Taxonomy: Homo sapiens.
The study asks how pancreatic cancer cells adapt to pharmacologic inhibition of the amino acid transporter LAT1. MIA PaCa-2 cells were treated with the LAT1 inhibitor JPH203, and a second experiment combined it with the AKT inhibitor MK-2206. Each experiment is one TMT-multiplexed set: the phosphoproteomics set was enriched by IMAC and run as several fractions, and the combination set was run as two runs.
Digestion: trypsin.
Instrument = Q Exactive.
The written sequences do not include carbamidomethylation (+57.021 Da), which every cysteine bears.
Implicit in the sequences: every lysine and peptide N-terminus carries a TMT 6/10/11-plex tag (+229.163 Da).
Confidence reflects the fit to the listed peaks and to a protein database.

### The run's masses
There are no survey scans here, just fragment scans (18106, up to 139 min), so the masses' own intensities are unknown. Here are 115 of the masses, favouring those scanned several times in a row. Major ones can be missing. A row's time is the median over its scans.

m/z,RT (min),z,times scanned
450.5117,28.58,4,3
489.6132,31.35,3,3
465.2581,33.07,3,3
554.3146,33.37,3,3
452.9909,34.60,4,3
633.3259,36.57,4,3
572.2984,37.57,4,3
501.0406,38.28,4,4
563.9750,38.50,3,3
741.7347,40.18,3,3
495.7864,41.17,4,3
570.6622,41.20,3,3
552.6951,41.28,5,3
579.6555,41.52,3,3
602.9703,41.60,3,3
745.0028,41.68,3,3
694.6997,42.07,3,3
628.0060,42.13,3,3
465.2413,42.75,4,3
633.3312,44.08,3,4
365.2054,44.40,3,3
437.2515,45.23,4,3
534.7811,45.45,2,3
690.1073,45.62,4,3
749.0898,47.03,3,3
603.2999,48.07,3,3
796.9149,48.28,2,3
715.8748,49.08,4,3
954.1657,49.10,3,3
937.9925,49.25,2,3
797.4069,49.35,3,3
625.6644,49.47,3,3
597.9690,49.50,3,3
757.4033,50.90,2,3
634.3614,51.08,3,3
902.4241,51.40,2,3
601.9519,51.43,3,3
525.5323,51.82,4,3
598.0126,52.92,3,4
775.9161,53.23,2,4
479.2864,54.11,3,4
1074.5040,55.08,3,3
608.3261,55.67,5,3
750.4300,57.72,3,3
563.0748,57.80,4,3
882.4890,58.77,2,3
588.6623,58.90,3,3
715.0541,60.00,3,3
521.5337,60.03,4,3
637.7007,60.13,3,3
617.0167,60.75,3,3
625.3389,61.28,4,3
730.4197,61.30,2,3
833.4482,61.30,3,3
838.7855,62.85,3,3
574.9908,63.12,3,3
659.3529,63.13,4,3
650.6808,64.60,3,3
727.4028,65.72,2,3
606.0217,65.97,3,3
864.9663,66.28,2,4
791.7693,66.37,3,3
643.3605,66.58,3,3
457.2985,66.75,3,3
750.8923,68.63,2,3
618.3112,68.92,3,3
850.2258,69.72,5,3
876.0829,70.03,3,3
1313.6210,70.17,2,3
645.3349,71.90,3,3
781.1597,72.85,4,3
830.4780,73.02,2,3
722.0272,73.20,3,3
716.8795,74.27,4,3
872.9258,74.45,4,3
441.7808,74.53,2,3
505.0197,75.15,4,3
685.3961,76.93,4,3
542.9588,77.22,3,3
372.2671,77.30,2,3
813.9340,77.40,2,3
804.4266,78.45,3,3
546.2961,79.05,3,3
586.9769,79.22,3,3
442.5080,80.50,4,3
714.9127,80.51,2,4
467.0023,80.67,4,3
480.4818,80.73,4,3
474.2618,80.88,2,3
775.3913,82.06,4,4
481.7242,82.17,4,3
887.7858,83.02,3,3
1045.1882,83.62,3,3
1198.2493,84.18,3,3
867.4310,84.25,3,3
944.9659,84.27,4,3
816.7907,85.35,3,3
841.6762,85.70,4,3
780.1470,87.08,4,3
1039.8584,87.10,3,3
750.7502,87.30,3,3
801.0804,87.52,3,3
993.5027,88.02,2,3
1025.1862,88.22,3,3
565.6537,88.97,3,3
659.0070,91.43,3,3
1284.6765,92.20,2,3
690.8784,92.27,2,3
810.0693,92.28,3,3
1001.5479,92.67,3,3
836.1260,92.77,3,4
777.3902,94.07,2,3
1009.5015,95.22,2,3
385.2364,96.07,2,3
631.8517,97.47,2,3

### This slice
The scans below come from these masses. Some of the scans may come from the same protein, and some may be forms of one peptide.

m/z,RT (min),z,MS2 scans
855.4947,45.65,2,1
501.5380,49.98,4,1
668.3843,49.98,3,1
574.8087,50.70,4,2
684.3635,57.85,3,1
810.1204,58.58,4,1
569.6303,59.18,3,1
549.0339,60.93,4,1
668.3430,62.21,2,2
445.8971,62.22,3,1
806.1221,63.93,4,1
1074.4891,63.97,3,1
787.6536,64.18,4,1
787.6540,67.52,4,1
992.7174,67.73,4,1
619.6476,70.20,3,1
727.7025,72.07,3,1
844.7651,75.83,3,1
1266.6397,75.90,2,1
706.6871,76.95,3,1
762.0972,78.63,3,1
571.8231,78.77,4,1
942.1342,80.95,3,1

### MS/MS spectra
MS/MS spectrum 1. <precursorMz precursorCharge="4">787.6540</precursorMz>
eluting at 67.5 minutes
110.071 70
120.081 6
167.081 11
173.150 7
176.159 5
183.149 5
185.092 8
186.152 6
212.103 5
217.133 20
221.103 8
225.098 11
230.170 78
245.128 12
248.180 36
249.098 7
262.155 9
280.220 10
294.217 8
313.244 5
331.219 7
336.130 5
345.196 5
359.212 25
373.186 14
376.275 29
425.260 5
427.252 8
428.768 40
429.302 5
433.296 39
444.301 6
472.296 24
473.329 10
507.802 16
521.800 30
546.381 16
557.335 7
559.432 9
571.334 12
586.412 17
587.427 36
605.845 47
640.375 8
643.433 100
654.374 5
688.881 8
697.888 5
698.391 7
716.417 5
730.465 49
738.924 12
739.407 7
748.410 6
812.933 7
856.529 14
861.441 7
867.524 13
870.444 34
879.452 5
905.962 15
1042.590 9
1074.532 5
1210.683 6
Peak labels:
- 110.071: immonium H
- 120.081: immonium F
- 167.081: PS-H2O internal
- 185.092: PS internal
- 217.133: PF-CO internal
- 225.098: HS internal
- 230.170: intact tag
- 245.128: PF internal
- 294.217: b1++
- 373.186: PFQ internal
- 376.275: y1
- 425.260: y6-H2O++
- 428.768: b4++
- 433.296: y2
- 521.800: b6++
- 546.381: y3
- 559.432: a1
- 571.334: b7++
- 587.427: b1
- 605.845: b8-H3PO4++
- 643.433: y4
- 654.374: b9-H3PO4++
- 697.888: b10-H3PO4++
- 698.391: b10-H3PO4++ isotope
- 730.465: y5
- 748.410: b11-H3PO4++
- 812.933: b12-H3PO4++
- 856.529: b4
- 867.524: y6
- 870.444: b13-H3PO4++
- 905.962: b14-H3PO4++
- 1042.590: b6
- 1210.683: b8-H3PO4
Sequence: KPGDGEVS[Phospho]PSTEDAPFQHSPLGK
How sure: 99%

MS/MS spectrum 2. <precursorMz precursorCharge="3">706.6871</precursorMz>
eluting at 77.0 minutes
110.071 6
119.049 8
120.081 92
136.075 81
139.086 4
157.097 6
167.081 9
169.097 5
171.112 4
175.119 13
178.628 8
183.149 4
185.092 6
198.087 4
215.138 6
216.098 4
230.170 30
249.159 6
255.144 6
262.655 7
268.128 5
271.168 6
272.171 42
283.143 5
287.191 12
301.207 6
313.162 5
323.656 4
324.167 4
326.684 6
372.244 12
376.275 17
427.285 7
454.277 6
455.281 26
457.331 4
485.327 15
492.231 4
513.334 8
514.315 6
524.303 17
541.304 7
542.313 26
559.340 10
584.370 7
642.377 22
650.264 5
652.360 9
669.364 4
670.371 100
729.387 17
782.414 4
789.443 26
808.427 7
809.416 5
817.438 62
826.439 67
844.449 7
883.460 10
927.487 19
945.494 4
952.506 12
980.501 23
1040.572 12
Peak labels:
- 120.081: immonium F
- 136.075: immonium Y
- 157.097: PS-CO internal
- 167.081: PS-H2O internal
- 169.097: PA internal
- 175.119: y1
- 185.092: PS internal
- 198.087: SQ-H2O internal
- 215.138: IT internal
- 216.098: SQ internal
- 230.170: intact tag
- 255.144: y2-NH3
- 272.171: y2
- 287.191: b1
- 427.285: a3
- 454.277: y4-H3PO4
- 455.281: b3
- 514.315: a4
- 524.303: b4-H2O
- 541.304: y5-H3PO4
- 542.313: b4
- 642.377: a5
- 652.360: b5-H2O
- 670.371: b5
- 729.387: y7-H3PO4
- 789.443: a6
- 817.438: b6
- 826.439: y8-H3PO4
- 927.487: y9-H3PO4
- 952.506: a7
- 980.501: b7
- 1040.572: y10-H3PO4
Sequence: GPASQFYITPSTSLS[Phospho]PR
How sure: 95%

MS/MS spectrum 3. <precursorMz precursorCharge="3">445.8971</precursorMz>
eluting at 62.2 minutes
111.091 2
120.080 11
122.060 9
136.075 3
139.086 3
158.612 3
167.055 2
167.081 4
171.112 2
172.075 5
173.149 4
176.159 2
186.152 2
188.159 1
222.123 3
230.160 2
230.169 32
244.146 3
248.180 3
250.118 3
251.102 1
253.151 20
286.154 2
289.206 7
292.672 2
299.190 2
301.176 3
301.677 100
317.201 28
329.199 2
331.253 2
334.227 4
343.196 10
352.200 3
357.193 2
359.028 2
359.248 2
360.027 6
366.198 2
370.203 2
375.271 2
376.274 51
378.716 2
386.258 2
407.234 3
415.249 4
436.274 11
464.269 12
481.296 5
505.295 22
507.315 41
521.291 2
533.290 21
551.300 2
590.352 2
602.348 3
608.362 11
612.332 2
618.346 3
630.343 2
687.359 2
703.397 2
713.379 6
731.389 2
Peak labels:
- 120.080: immonium F
- 230.169: intact tag
- 289.206: a1
- 317.201: b1
- 359.248: y1-NH3
- 376.274: y1
- 436.274: a2
- 464.269: b2
- 507.315: y2
- 533.290: b3-H3PO4
- 590.352: y3-H2O
- 608.362: y3
- 630.343: b4-H3PO4
- 731.389: b5-H3PO4
Sequence: SFS[Phospho]PTMK
How sure: 95%

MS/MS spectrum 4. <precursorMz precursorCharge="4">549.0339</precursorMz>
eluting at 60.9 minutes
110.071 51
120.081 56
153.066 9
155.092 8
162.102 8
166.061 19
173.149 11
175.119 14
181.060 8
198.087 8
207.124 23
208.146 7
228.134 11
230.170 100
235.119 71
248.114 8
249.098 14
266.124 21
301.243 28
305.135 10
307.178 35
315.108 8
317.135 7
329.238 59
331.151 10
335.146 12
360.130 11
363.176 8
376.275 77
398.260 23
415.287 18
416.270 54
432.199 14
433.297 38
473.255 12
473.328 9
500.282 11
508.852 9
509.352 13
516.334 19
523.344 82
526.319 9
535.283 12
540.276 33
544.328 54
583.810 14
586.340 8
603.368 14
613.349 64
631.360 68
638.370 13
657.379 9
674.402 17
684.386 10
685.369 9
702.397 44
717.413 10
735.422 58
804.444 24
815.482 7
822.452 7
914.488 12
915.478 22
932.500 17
Peak labels:
- 110.071: immonium H
- 120.081: immonium F
- 207.124: PH-CO internal
- 228.134: LN internal
- 230.170: intact tag
- 235.119: PH internal
- 266.124: HQ internal
- 301.243: a1
- 329.238: b1
- 363.176: PHQ internal
- 376.275: y1
- 398.260: b2-H2O
- 416.270: b2
- 516.334: a3
- 523.344: y2
- 526.319: b3-H2O
- 535.283: y7-H3PO4++
- 544.328: b3
- 583.810: y8-H3PO4++
- 603.368: a4
- 613.349: b4-H2O
- 631.360: b4
- 638.370: y3
- 674.402: a5
- 684.386: b5-H2O
- 685.369: b5-NH3
- 702.397: b5
- 717.413: y4-H2O
- 735.422: y4
- 804.444: y5-H3PO4
- 815.482: b6
- 932.500: y6-H3PO4
Sequence: VSQSALNPHQS[Phospho]PDFK
How sure: 99%

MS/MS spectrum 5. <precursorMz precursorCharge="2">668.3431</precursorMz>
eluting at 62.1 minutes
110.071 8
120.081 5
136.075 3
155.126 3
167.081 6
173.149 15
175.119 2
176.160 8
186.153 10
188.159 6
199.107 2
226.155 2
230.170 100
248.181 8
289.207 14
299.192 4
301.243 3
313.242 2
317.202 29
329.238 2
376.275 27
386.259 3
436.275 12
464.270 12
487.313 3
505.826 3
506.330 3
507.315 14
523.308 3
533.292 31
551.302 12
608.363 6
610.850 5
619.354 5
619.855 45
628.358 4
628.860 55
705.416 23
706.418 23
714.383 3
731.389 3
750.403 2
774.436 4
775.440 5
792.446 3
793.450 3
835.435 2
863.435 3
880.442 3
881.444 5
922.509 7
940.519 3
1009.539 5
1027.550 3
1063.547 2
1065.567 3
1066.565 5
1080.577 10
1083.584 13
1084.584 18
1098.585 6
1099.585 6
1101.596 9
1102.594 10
The same neutral mass as scan 3, in a different charge state and at about the same time. Shared peaks include scan 3's b1, b2, y1, y2 and y3.
Peak labels:
- 120.081: immonium F
- 230.170: intact tag
- 289.207: a1
- 317.202: b1
- 376.275: y1
- 436.275: a2
- 464.270: b2
- 507.315: y2
- 533.292: b3-H3PO4
- 608.363: y3
- 619.354: parent-H3PO4++
- 705.416: y4
- 731.389: b5-H3PO4
- 774.436: y5-H3PO4
Sequence: SFS[Phospho]PTMK
How sure: 99%

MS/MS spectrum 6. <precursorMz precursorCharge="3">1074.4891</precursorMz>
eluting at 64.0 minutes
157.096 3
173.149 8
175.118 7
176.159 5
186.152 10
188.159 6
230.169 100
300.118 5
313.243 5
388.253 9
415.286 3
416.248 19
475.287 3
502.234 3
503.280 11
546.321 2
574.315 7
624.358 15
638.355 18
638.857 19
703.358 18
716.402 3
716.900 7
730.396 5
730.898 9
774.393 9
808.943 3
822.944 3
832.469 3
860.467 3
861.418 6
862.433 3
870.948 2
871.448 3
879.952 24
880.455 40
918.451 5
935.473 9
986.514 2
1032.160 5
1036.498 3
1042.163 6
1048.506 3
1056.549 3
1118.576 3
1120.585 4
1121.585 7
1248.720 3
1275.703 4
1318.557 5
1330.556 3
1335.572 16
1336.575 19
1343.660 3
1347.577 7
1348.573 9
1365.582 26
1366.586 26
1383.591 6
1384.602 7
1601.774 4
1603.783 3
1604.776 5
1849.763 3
Peak labels:
- 175.118: y1
- 230.169: intact tag
- 388.253: a1
- 416.248: b1
- 475.287: a2
- 503.280: b2
- 546.321: a3
- 574.315: b3
- 638.355: b8++
- 638.857: b8++ isotope
- 703.358: b4
- 730.396: b10++
- 730.898: b10++ isotope
- 774.393: b5
- 861.418: b6
- 870.948: b13-H3PO4++
- 871.448: b13-H3PO4++ isotope
- 918.451: b7
- 1275.703: b8
- 1365.582: y14-H2O
- 1366.586: y14-H2O isotope
- 1383.591: y14
- 1384.602: y14 isotope
Sequence: WSAEASGKPSPS[Phospho]DPGSGTATMMNSSSR
How sure: 15%
Close rivals: WSAEASGKPSPSDPGS[Phospho]GTATMMNSSSR (prob. 15%); WSAEASGKPSPSDPGSGT[Phospho]ATMMNSSSR (prob. 10%); WSAEASGKPSPSDPGSGTAT[Phospho]MMNSSSR (prob. 10%)
Same sequence; the site is what is uncertain.

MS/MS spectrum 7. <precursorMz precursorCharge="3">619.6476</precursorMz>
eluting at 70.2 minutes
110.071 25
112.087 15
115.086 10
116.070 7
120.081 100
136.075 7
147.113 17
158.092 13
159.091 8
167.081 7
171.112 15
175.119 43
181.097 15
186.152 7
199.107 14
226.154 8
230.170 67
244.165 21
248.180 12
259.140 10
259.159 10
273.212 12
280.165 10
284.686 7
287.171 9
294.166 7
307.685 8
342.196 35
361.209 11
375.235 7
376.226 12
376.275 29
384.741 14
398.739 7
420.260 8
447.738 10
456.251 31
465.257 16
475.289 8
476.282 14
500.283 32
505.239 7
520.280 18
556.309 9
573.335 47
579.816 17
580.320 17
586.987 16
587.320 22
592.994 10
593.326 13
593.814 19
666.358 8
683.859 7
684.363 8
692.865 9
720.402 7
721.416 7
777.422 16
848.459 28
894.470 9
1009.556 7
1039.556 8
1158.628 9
Peak labels:
- 112.087: immonium R-NH3
- 120.081: immonium F
- 158.092: y1-NH3
- 171.112: PT-CO internal
- 175.119: y1
- 181.097: PT-H2O internal
- 199.107: PT internal
- 230.170: intact tag
- 259.140: y2-NH3
- 259.159: b2++
- 287.171: y5++
- 307.685: b3++
- 342.196: b4-H3PO4++
- 361.209: b1
- 375.235: y3
- 398.739: b5-H3PO4++
- 456.251: b6-H3PO4++
- 476.282: y4
- 500.283: b2-NH3
- 505.239: b6++
- 520.280: b8-H3PO4++
- 556.309: y5-NH3
- 573.335: y5
- 586.987: parent-H3PO4+++
- 587.320: parent-H3PO4+++ isotope
- 593.814: b9-H3PO4++
- 692.865: b11-H3PO4++
- 720.402: y6
- 777.422: y7
- 848.459: y8
- 1039.556: b8-H3PO4
Sequence: MRPS[Phospho]LDAGFPTVTR
How sure: 99%

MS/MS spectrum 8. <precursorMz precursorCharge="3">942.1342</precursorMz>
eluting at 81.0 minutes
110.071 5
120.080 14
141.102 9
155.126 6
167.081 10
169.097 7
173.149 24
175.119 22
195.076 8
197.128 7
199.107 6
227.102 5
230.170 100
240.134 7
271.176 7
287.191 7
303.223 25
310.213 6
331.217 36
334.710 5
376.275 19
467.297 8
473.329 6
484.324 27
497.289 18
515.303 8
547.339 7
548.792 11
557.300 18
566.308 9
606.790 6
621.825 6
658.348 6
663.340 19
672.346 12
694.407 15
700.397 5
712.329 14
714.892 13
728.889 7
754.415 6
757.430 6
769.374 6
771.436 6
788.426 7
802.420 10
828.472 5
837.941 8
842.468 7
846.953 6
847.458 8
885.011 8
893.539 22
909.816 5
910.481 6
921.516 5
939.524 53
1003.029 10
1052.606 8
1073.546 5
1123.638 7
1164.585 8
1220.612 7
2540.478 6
Peak labels:
- 120.080: immonium F
- 230.170: intact tag
- 303.223: a1
- 331.217: b1
- 376.275: y1
- 497.289: b3-H3PO4
- 547.339: y3
- 694.407: y4
- 837.941: y10-H2O++
- 846.953: y10++
- 847.458: y10++ isotope
- 910.481: y6
- 1073.546: y7
- 1220.612: y8
Sequence: TPS[Phospho]PEPVDKDFYSEFGNK
How sure: 90%

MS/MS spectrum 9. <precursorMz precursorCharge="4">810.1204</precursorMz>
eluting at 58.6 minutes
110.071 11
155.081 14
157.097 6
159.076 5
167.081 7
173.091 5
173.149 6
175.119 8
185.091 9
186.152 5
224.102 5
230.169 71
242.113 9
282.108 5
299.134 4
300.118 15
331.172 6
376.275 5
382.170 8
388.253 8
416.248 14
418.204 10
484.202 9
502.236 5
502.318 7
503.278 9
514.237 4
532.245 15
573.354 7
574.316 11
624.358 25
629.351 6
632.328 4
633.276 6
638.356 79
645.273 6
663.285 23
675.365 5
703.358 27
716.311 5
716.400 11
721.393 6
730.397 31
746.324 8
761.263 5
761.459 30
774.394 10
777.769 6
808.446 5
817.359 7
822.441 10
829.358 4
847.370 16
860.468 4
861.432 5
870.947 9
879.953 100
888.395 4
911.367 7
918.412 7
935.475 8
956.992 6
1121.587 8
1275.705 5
Peak labels:
- 155.081: PG internal
- 157.097: PS-CO internal
- 159.076: SA internal
- 167.081: PS-H2O internal
- 173.091: TA internal
- 175.119: y1
- 185.091: PS internal
- 224.102: PGS-H2O internal
- 230.169: intact tag
- 242.113: PGS internal
- 282.108: PSD-H2O internal
- 299.134: PGSG internal
- 300.118: PSD internal
- 331.172: y3-H3PO4
- 388.253: a1
- 416.248: b1
- 418.204: y4-H3PO4
- 484.202: PSPSD internal
- 502.318: SGK internal
- 503.278: b2
- 532.245: y5-H3PO4
- 573.354: ASGK internal
- 574.316: b3
- 629.351: b8-H2O++
- 638.356: b8++
- 663.285: y6-H3PO4
- 675.365: a4
- 703.358: b4
- 721.393: b10-H2O++
- 730.397: b10++
- 761.263: y6
- 774.394: b5
- 822.441: b12++
- 861.432: b6
- 870.947: b13-H2O++
- 879.953: b13++
- 911.367: y8-H3PO4
- 956.992: b15++
- 1275.705: b8
Sequence: WSAEASGKPSPSDPGSGTATM[Oxidation]MNSS[Phospho]SR
How sure: 45%
Close rivals: WSAEASGKPSPSDPGSGTATM[Oxidation]MNSSS[Phospho]R (prob. 45%); WSAEASGKPSPSDPGSGTATM[Oxidation]MNS[Phospho]SSR (prob. 10%)
Same sequence; the site is what is uncertain.

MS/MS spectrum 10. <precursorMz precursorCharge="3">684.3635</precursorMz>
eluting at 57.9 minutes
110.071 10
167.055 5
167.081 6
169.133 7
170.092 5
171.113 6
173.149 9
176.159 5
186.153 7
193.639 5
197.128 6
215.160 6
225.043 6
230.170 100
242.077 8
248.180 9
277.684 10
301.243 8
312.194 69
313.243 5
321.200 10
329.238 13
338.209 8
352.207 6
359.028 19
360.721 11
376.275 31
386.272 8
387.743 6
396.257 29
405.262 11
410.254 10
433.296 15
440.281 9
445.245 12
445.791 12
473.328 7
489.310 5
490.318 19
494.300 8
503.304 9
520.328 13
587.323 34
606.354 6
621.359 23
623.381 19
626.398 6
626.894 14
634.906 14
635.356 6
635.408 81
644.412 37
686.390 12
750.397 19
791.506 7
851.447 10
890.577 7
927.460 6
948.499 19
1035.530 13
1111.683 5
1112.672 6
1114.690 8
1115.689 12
Peak labels:
- 193.639: b1++
- 230.170: intact tag
- 277.684: b3++
- 312.194: b4-H3PO4++
- 360.721: b5-H3PO4++
- 376.275: y1
- 386.272: b1
- 410.254: b6-H3PO4++
- 440.281: b2-NH3
- 490.318: y2
- 503.304: b8-H3PO4++
- 621.359: y3
- 623.381: b4-H3PO4
- 750.397: y4
- 851.447: y5
- 948.499: y6
- 1035.530: y7
Sequence: RAPS[Phospho]PVVSPTEMNK
How sure: 99%

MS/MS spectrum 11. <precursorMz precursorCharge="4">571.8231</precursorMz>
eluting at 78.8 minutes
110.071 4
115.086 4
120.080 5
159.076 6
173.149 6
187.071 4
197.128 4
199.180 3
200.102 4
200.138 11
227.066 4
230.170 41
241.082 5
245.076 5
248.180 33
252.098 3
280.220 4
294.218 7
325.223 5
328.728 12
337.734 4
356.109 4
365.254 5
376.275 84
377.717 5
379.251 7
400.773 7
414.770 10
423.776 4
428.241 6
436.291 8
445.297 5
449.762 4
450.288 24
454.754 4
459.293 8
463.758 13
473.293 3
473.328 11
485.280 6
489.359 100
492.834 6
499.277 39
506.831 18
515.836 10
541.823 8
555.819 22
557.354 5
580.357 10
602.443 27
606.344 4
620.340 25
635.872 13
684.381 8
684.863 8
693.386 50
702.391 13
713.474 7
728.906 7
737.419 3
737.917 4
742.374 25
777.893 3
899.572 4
Peak labels:
- 159.076: DA-CO internal
- 187.071: DA internal
- 200.102: AQ internal
- 227.066: ED-H2O internal
- 230.170: intact tag
- 245.076: ED internal
- 294.218: b1++
- 328.728: b2-H3PO4++
- 376.275: y1
- 377.717: b2++
- 379.251: b3-H3PO4++
- 414.770: b4-H3PO4++
- 428.241: b3++
- 450.288: b5-H3PO4++
- 454.754: b4-H2O++
- 463.758: b4++
- 489.359: y2
- 499.277: b5++
- 506.831: b6-H3PO4++
- 555.819: b6++
- 602.443: y3
- 620.340: b7++
- 635.872: b8-H3PO4++
- 684.863: b8++
- 693.386: b9-H3PO4++
- 713.474: y4-NH3
- 728.906: b10-H3PO4++
- 742.374: b9++
- 777.893: b10++
- 899.572: b5-H3PO4
Sequence: KS[Phospho]TAALEEDAQILK
How sure: 90%
Close rivals: KST[Phospho]AALEEDAQILK (prob. 10%)
Same sequence; the site is what is uncertain.

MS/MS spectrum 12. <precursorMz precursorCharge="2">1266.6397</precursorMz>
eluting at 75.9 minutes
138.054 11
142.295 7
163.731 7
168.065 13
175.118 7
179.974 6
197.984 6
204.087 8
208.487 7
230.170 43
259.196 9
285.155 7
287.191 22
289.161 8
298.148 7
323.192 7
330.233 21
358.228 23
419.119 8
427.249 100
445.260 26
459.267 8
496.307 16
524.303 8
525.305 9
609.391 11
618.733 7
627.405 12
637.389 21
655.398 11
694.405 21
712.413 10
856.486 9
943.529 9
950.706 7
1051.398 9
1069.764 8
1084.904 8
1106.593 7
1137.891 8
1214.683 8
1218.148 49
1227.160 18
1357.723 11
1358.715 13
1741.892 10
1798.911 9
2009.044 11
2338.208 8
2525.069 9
Peak labels:
- 175.118: y1
- 230.170: intact tag
- 259.196: a1
- 285.155: GGLG internal
- 287.191: b1
- 289.161: y3
- 330.233: a2
- 358.228: b2
- 427.249: b3-H3PO4
- 459.267: y5
- 524.303: b4-H3PO4
- 637.389: b5-H3PO4
- 694.405: b6-H3PO4
- 943.529: y11
- 1357.723: y17
- 1358.715: y17 isotope
Sequence: GAS[Phospho]PLGPGSAAGSGAAASGGLGLGLGGR
How sure: 55%
Close rivals: GASPLGPGS[Phospho]AAGSGAAASGGLGLGLGGR (prob. 30%)
Same sequence; the site is what is uncertain.

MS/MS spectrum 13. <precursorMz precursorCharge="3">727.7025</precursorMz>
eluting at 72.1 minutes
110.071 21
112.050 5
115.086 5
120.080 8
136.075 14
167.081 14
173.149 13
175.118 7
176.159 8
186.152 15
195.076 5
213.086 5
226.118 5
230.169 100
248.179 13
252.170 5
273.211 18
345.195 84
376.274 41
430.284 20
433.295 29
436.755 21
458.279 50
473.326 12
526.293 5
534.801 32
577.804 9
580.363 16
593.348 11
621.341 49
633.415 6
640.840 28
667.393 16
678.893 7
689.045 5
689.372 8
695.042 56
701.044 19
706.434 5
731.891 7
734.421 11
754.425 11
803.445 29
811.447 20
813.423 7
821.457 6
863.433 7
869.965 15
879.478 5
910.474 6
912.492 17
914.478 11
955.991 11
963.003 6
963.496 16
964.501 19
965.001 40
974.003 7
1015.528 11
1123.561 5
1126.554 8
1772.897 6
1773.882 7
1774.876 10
Peak labels:
- 120.080: immonium F
- 136.075: immonium Y
- 213.086: PD internal
- 230.169: intact tag
- 345.195: b1
- 376.274: y1
- 430.284: a2
- 433.295: y2
- 458.279: b2
- 526.293: y8-NH3++
- 534.801: y8++
- 580.363: y3
- 593.348: a3
- 621.341: b3
- 640.840: y10++
- 667.393: y4
- 695.042: parent-H3PO4+++
- 706.434: a4
- 731.891: y12-H3PO4++
- 734.421: b4
- 754.425: y5
- 803.445: b5-H3PO4
- 811.447: y6
- 813.423: y13-H3PO4++
- 869.965: y14-H3PO4++
- 912.492: y7
- 1015.528: b7-H3PO4
Sequence: DIYLS[Phospho]PDRTGSSFGK
How sure: 99%

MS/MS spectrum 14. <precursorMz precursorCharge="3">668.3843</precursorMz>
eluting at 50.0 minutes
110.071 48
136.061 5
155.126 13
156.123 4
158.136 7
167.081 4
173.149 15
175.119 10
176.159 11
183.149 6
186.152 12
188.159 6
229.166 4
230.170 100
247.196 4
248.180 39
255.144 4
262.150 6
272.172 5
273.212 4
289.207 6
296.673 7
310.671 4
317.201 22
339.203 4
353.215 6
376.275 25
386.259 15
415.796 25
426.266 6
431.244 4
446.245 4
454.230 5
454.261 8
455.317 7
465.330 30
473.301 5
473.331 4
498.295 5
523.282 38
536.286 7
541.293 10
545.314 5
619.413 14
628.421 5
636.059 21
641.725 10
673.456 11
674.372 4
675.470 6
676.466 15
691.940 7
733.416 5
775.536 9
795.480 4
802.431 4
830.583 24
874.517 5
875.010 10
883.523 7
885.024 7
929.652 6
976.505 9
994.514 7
Peak labels:
- 110.071: immonium H
- 230.170: intact tag
- 289.207: a1
- 310.671: b4-H3PO4++
- 317.201: b1
- 339.203: PIQ internal
- 376.275: y1
- 415.796: y3++
- 426.266: a2
- 431.244: b6-H3PO4++
- 454.230: PIQD internal
- 454.261: b2
- 465.330: y4++
- 523.282: b3-H3PO4
- 691.940: y8++
- 733.416: b5-H3PO4
- 830.583: y3
- 929.652: y4
- 976.505: b7-H3PO4
Sequence: SHS[Phospho]PIQDVPKK
How sure: 99%

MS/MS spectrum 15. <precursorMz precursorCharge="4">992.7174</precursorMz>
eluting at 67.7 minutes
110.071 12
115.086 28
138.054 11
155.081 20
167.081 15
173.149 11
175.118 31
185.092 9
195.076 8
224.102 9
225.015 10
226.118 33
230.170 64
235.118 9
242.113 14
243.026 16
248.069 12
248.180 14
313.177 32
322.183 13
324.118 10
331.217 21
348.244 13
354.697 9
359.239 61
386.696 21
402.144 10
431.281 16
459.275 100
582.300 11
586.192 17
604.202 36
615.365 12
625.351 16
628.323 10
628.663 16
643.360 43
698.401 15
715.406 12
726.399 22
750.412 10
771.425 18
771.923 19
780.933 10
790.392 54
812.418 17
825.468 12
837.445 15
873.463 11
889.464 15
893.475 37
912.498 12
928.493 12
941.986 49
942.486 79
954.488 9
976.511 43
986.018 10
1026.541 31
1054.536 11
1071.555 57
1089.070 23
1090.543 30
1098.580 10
Peak labels:
- 110.071: immonium H
- 155.081: PG internal
- 167.081: PS-H2O internal
- 175.118: y1
- 185.092: PS internal
- 224.102: PGS-H2O internal
- 226.118: QP internal
- 230.170: intact tag
- 235.118: PH internal
- 242.113: PGS internal
- 248.069: SC internal
- 331.217: b1
- 359.239: y3
- 402.144: PGSC internal
- 431.281: a2
- 459.275: b2
- 604.202: PGSCSD internal
- 615.365: a4
- 625.351: b4-H2O
- 643.360: b4
- 726.399: b5-CH4SO
- 750.412: y6
- 771.425: y11-H2O++
- 771.923: y11-NH3++
- 790.392: b5
- 825.468: b6-CH4SO
- 837.445: y7
- 889.464: b6
- 893.475: y13++
- 912.498: b7-CH4SO
- 1026.541: b8-CH4SO
- 1054.536: y9-NH3
- 1071.555: y9
- 1089.070: y17-H3PO4++
- 1090.543: b8
Sequence: TQPSM[Oxidation]VSNPGSCSDPQPS[Phospho]PEMKPHSYLDAIR
How sure: 85%

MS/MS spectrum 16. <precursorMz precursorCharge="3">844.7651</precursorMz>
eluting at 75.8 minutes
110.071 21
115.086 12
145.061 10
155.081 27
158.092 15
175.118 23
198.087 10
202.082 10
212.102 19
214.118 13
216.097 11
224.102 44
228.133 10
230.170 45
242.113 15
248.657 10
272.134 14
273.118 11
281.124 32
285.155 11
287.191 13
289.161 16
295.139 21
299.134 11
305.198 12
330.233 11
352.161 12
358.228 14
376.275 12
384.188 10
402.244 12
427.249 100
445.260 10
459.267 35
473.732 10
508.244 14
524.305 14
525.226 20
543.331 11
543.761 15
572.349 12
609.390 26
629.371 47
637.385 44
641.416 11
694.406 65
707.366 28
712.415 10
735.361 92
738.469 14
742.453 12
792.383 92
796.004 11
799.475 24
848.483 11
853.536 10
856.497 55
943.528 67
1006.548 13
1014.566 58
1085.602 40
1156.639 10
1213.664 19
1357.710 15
Peak labels:
- 145.061: GS internal
- 155.081: GP internal
- 158.092: y1-NH3
- 175.118: y1
- 198.087: GSA-H2O internal
- 202.082: GSG internal
- 212.102: GPG internal
- 214.118: AAA internal
- 216.097: GSA internal
- 224.102: PGS-H2O internal
- 228.133: GGL internal
- 230.170: intact tag
- 242.113: PGS internal
- 272.134: y3-NH3
- 273.118: AGSG internal
- 285.155: GGLG internal
- 287.191: b1
- 289.161: y3
- 299.134: GPGS internal
- 330.233: a2
- 358.228: b2
- 384.188: PGSAA internal
- 402.244: y4
- 427.249: b3-H3PO4
- 459.267: y5
- 524.305: b4-H3PO4
- 525.226: b3
- 572.349: y6
- 629.371: y7
- 637.385: b5-H3PO4
- 694.406: b6-H3PO4
- 707.366: a5
- 735.361: b5
- 742.453: y8
- 792.383: b6
- 799.475: y9
- 848.483: b8-H3PO4
- 856.497: y10
- 943.528: y11
- 1006.548: b10-H3PO4
- 1014.566: y12
- 1085.602: y13
- 1156.639: y14
- 1213.664: y15
- 1357.710: y17
Sequence: GAS[Phospho]PLGPGSAAGSGAAASGGLGLGLGGR
How sure: 99%

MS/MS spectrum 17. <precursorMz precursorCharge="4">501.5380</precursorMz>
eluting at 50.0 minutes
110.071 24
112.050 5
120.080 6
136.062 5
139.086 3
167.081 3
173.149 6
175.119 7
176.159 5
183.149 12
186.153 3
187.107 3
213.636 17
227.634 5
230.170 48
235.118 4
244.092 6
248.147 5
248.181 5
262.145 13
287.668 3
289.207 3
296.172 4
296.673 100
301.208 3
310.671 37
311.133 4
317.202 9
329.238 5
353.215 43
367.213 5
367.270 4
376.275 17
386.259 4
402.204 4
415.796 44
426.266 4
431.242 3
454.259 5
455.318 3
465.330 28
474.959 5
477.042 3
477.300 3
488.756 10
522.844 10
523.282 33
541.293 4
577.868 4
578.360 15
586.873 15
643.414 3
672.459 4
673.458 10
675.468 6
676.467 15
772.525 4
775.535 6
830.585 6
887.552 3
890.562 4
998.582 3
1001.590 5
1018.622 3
Same neutral mass as scan 14, at another charge and at about the same time. Shared peaks include that scan's b1, b2, y1, y3, y3++ and y4++.
Peak labels:
- 110.071: immonium H
- 227.634: b2++
- 230.170: intact tag
- 244.092: QD internal
- 262.145: b3-H3PO4++
- 289.207: a1
- 310.671: b4-H3PO4++
- 311.133: b3++
- 317.202: b1
- 367.213: b5-H3PO4++
- 367.270: y2++
- 376.275: y1
- 415.796: y3++
- 426.266: a2
- 431.242: b6-H3PO4++
- 454.259: b2
- 455.318: PK internal
- 465.330: y4++
- 477.042: parent-H3PO4++++
- 488.756: b7-H3PO4++
- 522.844: y5++
- 523.282: b3-H3PO4
- 577.868: y6-H2O++
- 578.360: y6-NH3++
- 586.873: y6++
- 643.414: y7++
- 830.585: y3
Sequence: SHS[Phospho]PIQDVPKK
How sure: 99%

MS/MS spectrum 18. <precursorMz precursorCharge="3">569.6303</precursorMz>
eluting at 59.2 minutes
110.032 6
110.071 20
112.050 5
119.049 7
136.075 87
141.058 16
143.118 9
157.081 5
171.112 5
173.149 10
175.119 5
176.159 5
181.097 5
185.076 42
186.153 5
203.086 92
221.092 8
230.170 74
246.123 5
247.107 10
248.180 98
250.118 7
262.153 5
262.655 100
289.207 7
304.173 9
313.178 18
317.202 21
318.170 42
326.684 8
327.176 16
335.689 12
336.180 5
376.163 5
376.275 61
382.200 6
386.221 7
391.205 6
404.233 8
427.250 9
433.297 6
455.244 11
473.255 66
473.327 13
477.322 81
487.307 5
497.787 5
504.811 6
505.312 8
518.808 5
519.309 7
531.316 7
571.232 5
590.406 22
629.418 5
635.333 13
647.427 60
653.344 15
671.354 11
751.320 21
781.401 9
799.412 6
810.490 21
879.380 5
Peak labels:
- 136.075: immonium Y
- 230.170: intact tag
- 289.207: a1
- 317.202: b1
- 376.275: y1
- 386.221: b2-H2O
- 404.233: b2
- 473.255: b3-H3PO4
- 477.322: y2
- 571.232: b3
- 590.406: y3
- 629.418: y4-H2O
- 647.427: y4
- 671.354: b5-H3PO4
- 751.320: b5-H2O
- 799.412: b6-H3PO4
- 810.490: y5
- 879.380: b6-H2O
Sequence: SSS[Phospho]PTQYGLTK
How sure: 95%

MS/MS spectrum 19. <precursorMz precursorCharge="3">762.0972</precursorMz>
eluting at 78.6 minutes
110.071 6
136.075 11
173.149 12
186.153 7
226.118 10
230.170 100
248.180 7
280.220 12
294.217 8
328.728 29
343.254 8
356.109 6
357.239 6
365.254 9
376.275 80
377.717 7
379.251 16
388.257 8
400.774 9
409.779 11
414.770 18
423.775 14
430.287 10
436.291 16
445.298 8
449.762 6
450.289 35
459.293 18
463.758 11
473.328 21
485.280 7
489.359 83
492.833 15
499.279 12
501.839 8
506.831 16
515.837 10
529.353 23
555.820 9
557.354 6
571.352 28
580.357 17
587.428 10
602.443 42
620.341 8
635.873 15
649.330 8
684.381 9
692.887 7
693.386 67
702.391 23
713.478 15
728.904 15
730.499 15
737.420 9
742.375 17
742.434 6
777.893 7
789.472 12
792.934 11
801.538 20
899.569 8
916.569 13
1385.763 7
The same neutral mass as scan 11, at another charge and at about the same time. The peaks in common include scan 11's b5++, b6++, b7++, b9++, b10++, y1, y2 and y3.
Peak labels:
- 230.170: intact tag
- 294.217: b1++
- 328.728: b2-H3PO4++
- 357.239: y4-NH3++
- 376.275: y1
- 377.717: b2++
- 379.251: b3-H3PO4++
- 414.770: b4-H3PO4++
- 450.289: b5-H3PO4++
- 463.758: b4++
- 489.359: y2
- 499.279: b5++
- 506.831: b6-H3PO4++
- 555.820: b6++
- 571.352: b7-H3PO4++
- 587.428: b1
- 602.443: y3
- 620.341: b7++
- 635.873: b8-H3PO4++
- 693.386: b9-H3PO4++
- 713.478: y4-NH3
- 728.904: b10-H3PO4++
- 730.499: y4
- 742.375: b9++
- 777.893: b10++
- 792.934: b11-H3PO4++
- 801.538: y5
- 899.569: b5-H3PO4
- 916.569: y6
- 1385.763: b9-H3PO4
Sequence: KS[Phospho]TAALEEDAQILK
How sure: 98%

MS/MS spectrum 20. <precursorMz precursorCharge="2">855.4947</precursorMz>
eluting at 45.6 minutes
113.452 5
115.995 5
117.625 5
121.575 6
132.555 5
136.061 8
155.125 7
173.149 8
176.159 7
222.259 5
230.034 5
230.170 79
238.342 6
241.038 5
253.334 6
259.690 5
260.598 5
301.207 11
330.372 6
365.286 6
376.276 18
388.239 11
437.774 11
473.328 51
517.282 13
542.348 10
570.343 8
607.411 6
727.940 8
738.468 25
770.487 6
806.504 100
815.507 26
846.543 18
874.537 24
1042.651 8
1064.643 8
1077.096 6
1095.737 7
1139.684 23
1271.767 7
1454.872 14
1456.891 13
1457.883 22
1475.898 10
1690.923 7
Peak labels:
- 230.170: intact tag
- 301.207: b1
- 376.276: y1
- 388.239: b2
- 437.774: b4++
- 473.328: y2
- 517.282: b3
- 542.348: y3-H3PO4
- 570.343: b7-H3PO4++
- 738.468: y5-H3PO4
- 806.504: parent-H3PO4++
- 846.543: a4
- 874.537: b4
- 1095.737: y6-H3PO4
- 1139.684: b7-H3PO4
Sequence: ASEKPVS[Phospho]PK
How sure: 99%

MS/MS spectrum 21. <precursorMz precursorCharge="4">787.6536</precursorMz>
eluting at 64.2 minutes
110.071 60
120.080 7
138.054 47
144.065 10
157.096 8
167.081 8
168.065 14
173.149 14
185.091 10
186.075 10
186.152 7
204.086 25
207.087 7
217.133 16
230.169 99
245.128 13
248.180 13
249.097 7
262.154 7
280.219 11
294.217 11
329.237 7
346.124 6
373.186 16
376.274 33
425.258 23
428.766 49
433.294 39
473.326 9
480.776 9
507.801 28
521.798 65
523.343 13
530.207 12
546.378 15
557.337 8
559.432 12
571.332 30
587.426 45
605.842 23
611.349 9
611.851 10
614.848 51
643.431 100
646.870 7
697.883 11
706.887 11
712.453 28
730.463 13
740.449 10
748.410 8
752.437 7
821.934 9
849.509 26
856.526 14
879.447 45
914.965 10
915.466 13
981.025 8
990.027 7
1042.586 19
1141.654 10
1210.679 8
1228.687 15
The same precursor as scan 1, but 3 min earlier. A modification may sit on another residue here, which would move the fragments between the two sites. The peaks in common include that scan's b4++, b6, b6++, b7++, y1, y2, y3 and y4.
Peak labels:
- 110.071: immonium H
- 120.080: immonium F
- 157.096: SP-CO internal
- 167.081: SP-H2O internal
- 185.091: SP internal
- 217.133: PF-CO internal
- 230.169: intact tag
- 245.128: PF internal
- 294.217: b1++
- 346.124: TED internal
- 373.186: PFQ internal
- 376.274: y1
- 425.258: y6-H3PO4++
- 428.766: b4++
- 433.294: y2
- 521.798: b6++
- 530.207: PSTED internal
- 546.378: y3
- 559.432: a1
- 571.332: b7++
- 587.426: b1
- 605.842: b8-H2O++
- 611.349: y9-H3PO4++
- 611.851: y9-H3PO4++ isotope
- 614.848: b8++
- 643.431: y4
- 646.870: y10-H3PO4++
- 697.883: b10-H2O++
- 706.887: b10++
- 712.453: y5-H3PO4
- 748.410: b11-H2O++
- 821.934: b12++
- 849.509: y6-H3PO4
- 856.526: b4
- 879.447: b13++
- 914.965: b14++
- 915.466: b14++ isotope
- 1042.586: b6
- 1141.654: b7
- 1210.679: b8-H2O
- 1228.687: b8
Sequence: KPGDGEVSPSTEDAPFQHS[Phospho]PLGK
How sure: 99%

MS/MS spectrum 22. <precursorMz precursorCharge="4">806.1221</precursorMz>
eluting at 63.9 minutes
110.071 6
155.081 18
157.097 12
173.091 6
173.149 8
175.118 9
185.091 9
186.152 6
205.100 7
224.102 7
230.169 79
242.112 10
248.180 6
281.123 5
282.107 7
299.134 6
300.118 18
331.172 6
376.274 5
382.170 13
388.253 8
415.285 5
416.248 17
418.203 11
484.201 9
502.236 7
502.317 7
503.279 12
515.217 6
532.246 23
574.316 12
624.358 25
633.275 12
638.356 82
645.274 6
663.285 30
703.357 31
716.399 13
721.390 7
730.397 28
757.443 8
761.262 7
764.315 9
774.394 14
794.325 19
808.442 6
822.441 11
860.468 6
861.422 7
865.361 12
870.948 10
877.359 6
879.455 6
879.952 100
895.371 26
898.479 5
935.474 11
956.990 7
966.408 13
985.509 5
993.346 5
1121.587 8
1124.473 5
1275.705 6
Peak labels:
- 155.081: PG internal
- 157.097: PS-CO internal
- 173.091: TA internal
- 175.118: y1
- 185.091: PS internal
- 224.102: PGS-H2O internal
- 230.169: intact tag
- 242.112: PGS internal
- 282.107: PSD-H2O internal
- 299.134: PGSG internal
- 300.118: PSD internal
- 331.172: y3-H3PO4
- 388.253: a1
- 415.285: GK internal
- 416.248: b1
- 418.203: y4-H3PO4
- 484.201: PSPSD internal
- 502.317: SGK internal
- 503.279: b2
- 532.246: y5-H3PO4
- 574.316: b3
- 638.356: b8++
- 663.285: y6-H3PO4
- 703.357: b4
- 721.390: b10-H2O++
- 730.397: b10++
- 761.262: y6
- 774.394: b5
- 794.325: y7-H3PO4
- 822.441: b12++
- 861.422: b6
- 870.948: b13-H2O++
- 879.952: b13++
- 895.371: y8-H3PO4
- 956.990: b15++
- 966.408: y9-H3PO4
- 993.346: y8
- 1124.473: y11-H3PO4
- 1275.705: b8
Sequence: WSAEASGKPSPSDPGSGTATMMNSS[Phospho]SR
How sure: 45%
Close rivals: WSAEASGKPSPSDPGSGTATMMNSSS[Phospho]R (prob. 45%); WSAEASGKPSPSDPGSGTATMMNS[Phospho]SSR (prob. 10%)
Same sequence; the site is what is uncertain.

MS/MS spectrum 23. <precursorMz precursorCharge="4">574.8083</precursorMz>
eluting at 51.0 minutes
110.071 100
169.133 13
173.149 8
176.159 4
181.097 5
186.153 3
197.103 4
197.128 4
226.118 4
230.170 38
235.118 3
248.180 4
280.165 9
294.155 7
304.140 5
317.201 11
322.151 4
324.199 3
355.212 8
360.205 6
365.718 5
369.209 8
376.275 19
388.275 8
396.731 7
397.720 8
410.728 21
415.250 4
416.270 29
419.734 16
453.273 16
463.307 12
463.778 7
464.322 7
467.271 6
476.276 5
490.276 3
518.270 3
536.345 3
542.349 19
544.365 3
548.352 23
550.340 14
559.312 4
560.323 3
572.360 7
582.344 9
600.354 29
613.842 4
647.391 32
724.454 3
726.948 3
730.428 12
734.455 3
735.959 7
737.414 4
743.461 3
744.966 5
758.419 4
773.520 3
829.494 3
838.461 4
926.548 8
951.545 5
Peak labels:
- 110.071: immonium H
- 169.133: VP-CO internal
- 197.128: VP internal
- 230.170: intact tag
- 235.118: HP internal
- 304.140: PSH-H2O internal
- 317.201: b1
- 322.151: PSH internal
- 324.199: y4++
- 360.205: b5-H2O++
- 365.718: y5-H3PO4++
- 369.209: b5++
- 376.275: y1
- 388.275: a2
- 410.728: b6-H2O++
- 415.250: y6-H3PO4++
- 416.270: b2
- 419.734: b6++
- 463.307: y2
- 463.778: y7-H3PO4++
- 467.271: b7-H2O++
- 476.276: b7++
- 490.276: b12+++
- 518.270: PSHPV internal
- 550.340: y3
- 559.312: b9-H2O++
- 572.360: a4
- 582.344: b4-H2O
- 600.354: b4
- 647.391: y4
- 730.428: y5-H3PO4
- 737.414: b5
- 829.494: y6-H3PO4
- 838.461: b6
- 926.548: y7-H3PO4
- 951.545: b7
Sequence: SVPSHTLPSHPVT[Phospho]PSSK
How sure: 99%

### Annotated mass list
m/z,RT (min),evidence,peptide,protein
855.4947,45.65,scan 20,ASEKPVS[Phospho]PK,ARHGEF7
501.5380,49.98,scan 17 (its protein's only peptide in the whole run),SHS[Phospho]PIQDVPKK,TRAIP (rests on one peptide)
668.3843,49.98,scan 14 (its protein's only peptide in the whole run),SHS[Phospho]PIQDVPKK,TRAIP (rests on one peptide)
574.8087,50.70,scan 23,SVPSHTLPSHPVT[Phospho]PSSK,ARHGEF7
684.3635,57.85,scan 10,RAPS[Phospho]PVVSPTEMNK,SHANK2
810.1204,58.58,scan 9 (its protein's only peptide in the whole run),WSAEASGKPSPSDPGSGTATM[Oxidation]MNSS[Phospho]SR (site uncertain),MIA3 (rests on one peptide)
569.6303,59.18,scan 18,SSS[Phospho]PTQYGLTK,MAP3K20
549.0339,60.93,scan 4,VSQSALNPHQS[Phospho]PDFK,MAP3K20
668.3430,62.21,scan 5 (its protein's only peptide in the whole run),SFS[Phospho]PTMK,SBNO1 (rests on one peptide)
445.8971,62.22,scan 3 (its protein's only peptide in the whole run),SFS[Phospho]PTMK,SBNO1 (rests on one peptide)
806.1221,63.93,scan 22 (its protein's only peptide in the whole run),WSAEASGKPSPSDPGSGTATMMNSS[Phospho]SR (site uncertain),MIA3 (rests on one peptide)
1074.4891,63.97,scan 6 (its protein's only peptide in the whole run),WSAEASGKPSPS[Phospho]DPGSGTATMMNSSSR (only a guess),"MIA3, if the peptide is right (rests on one peptide)"
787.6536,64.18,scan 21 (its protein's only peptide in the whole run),KPGDGEVSPSTEDAPFQHS[Phospho]PLGK,MCM3AP (rests on one peptide)
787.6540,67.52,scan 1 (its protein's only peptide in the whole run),KPGDGEVS[Phospho]PSTEDAPFQHSPLGK,MCM3AP (rests on one peptide)
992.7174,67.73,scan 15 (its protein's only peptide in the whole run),TQPSM[Oxidation]VSNPGSCSDPQPS[Phospho]PEMKPHSYLDAIR,MKRN2 (rests on one peptide)
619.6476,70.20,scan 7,MRPS[Phospho]LDAGFPTVTR,SHANK2
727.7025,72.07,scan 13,DIYLS[Phospho]PDRTGSSFGK,ZRSR2
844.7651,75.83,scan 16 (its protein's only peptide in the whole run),GAS[Phospho]PLGPGSAAGSGAAASGGLGLGLGGR,MSANTD2 (rests on one peptide)
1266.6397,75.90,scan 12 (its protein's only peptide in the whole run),GAS[Phospho]PLGPGSAAGSGAAASGGLGLGLGGR (site uncertain),MSANTD2 (rests on one peptide)
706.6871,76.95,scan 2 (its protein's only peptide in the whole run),GPASQFYITPSTSLS[Phospho]PR,YLPM1 (rests on one peptide)
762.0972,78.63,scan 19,KS[Phospho]TAALEEDAQILK,ARHGEF7 (or a close relative)
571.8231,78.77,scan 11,KS[Phospho]TAALEEDAQILK (site uncertain),ARHGEF7 (or a close relative)
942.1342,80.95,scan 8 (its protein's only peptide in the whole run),TPS[Phospho]PEPVDKDFYSEFGNK,NISCH (rests on one peptide)

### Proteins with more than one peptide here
- Scans 4 and 18: 2 peptides of Mitogen-activated protein kinase kinase kinase 20 (MAP3K20, Q9NYL2). These scans cover residues 635-645 and 717-731 of its 800 residues.
- Scans 7 and 10: 2 peptides of SH3 and multiple ankyrin repeat domains protein 2 (SHANK2, Q9UPX8). These scans cover residues 1253-1266 and 1706-1719 of its 1849 residues.
- Scans 11, 19, 20 and 23: 3 peptides of Rho guanine nucleotide exchange factor 7 (ARHGEF7, Q14155). These scans cover residues 243-251, 591-607 and 702-715 of its 803 residues. 1 of the peptides could also come from a close relative.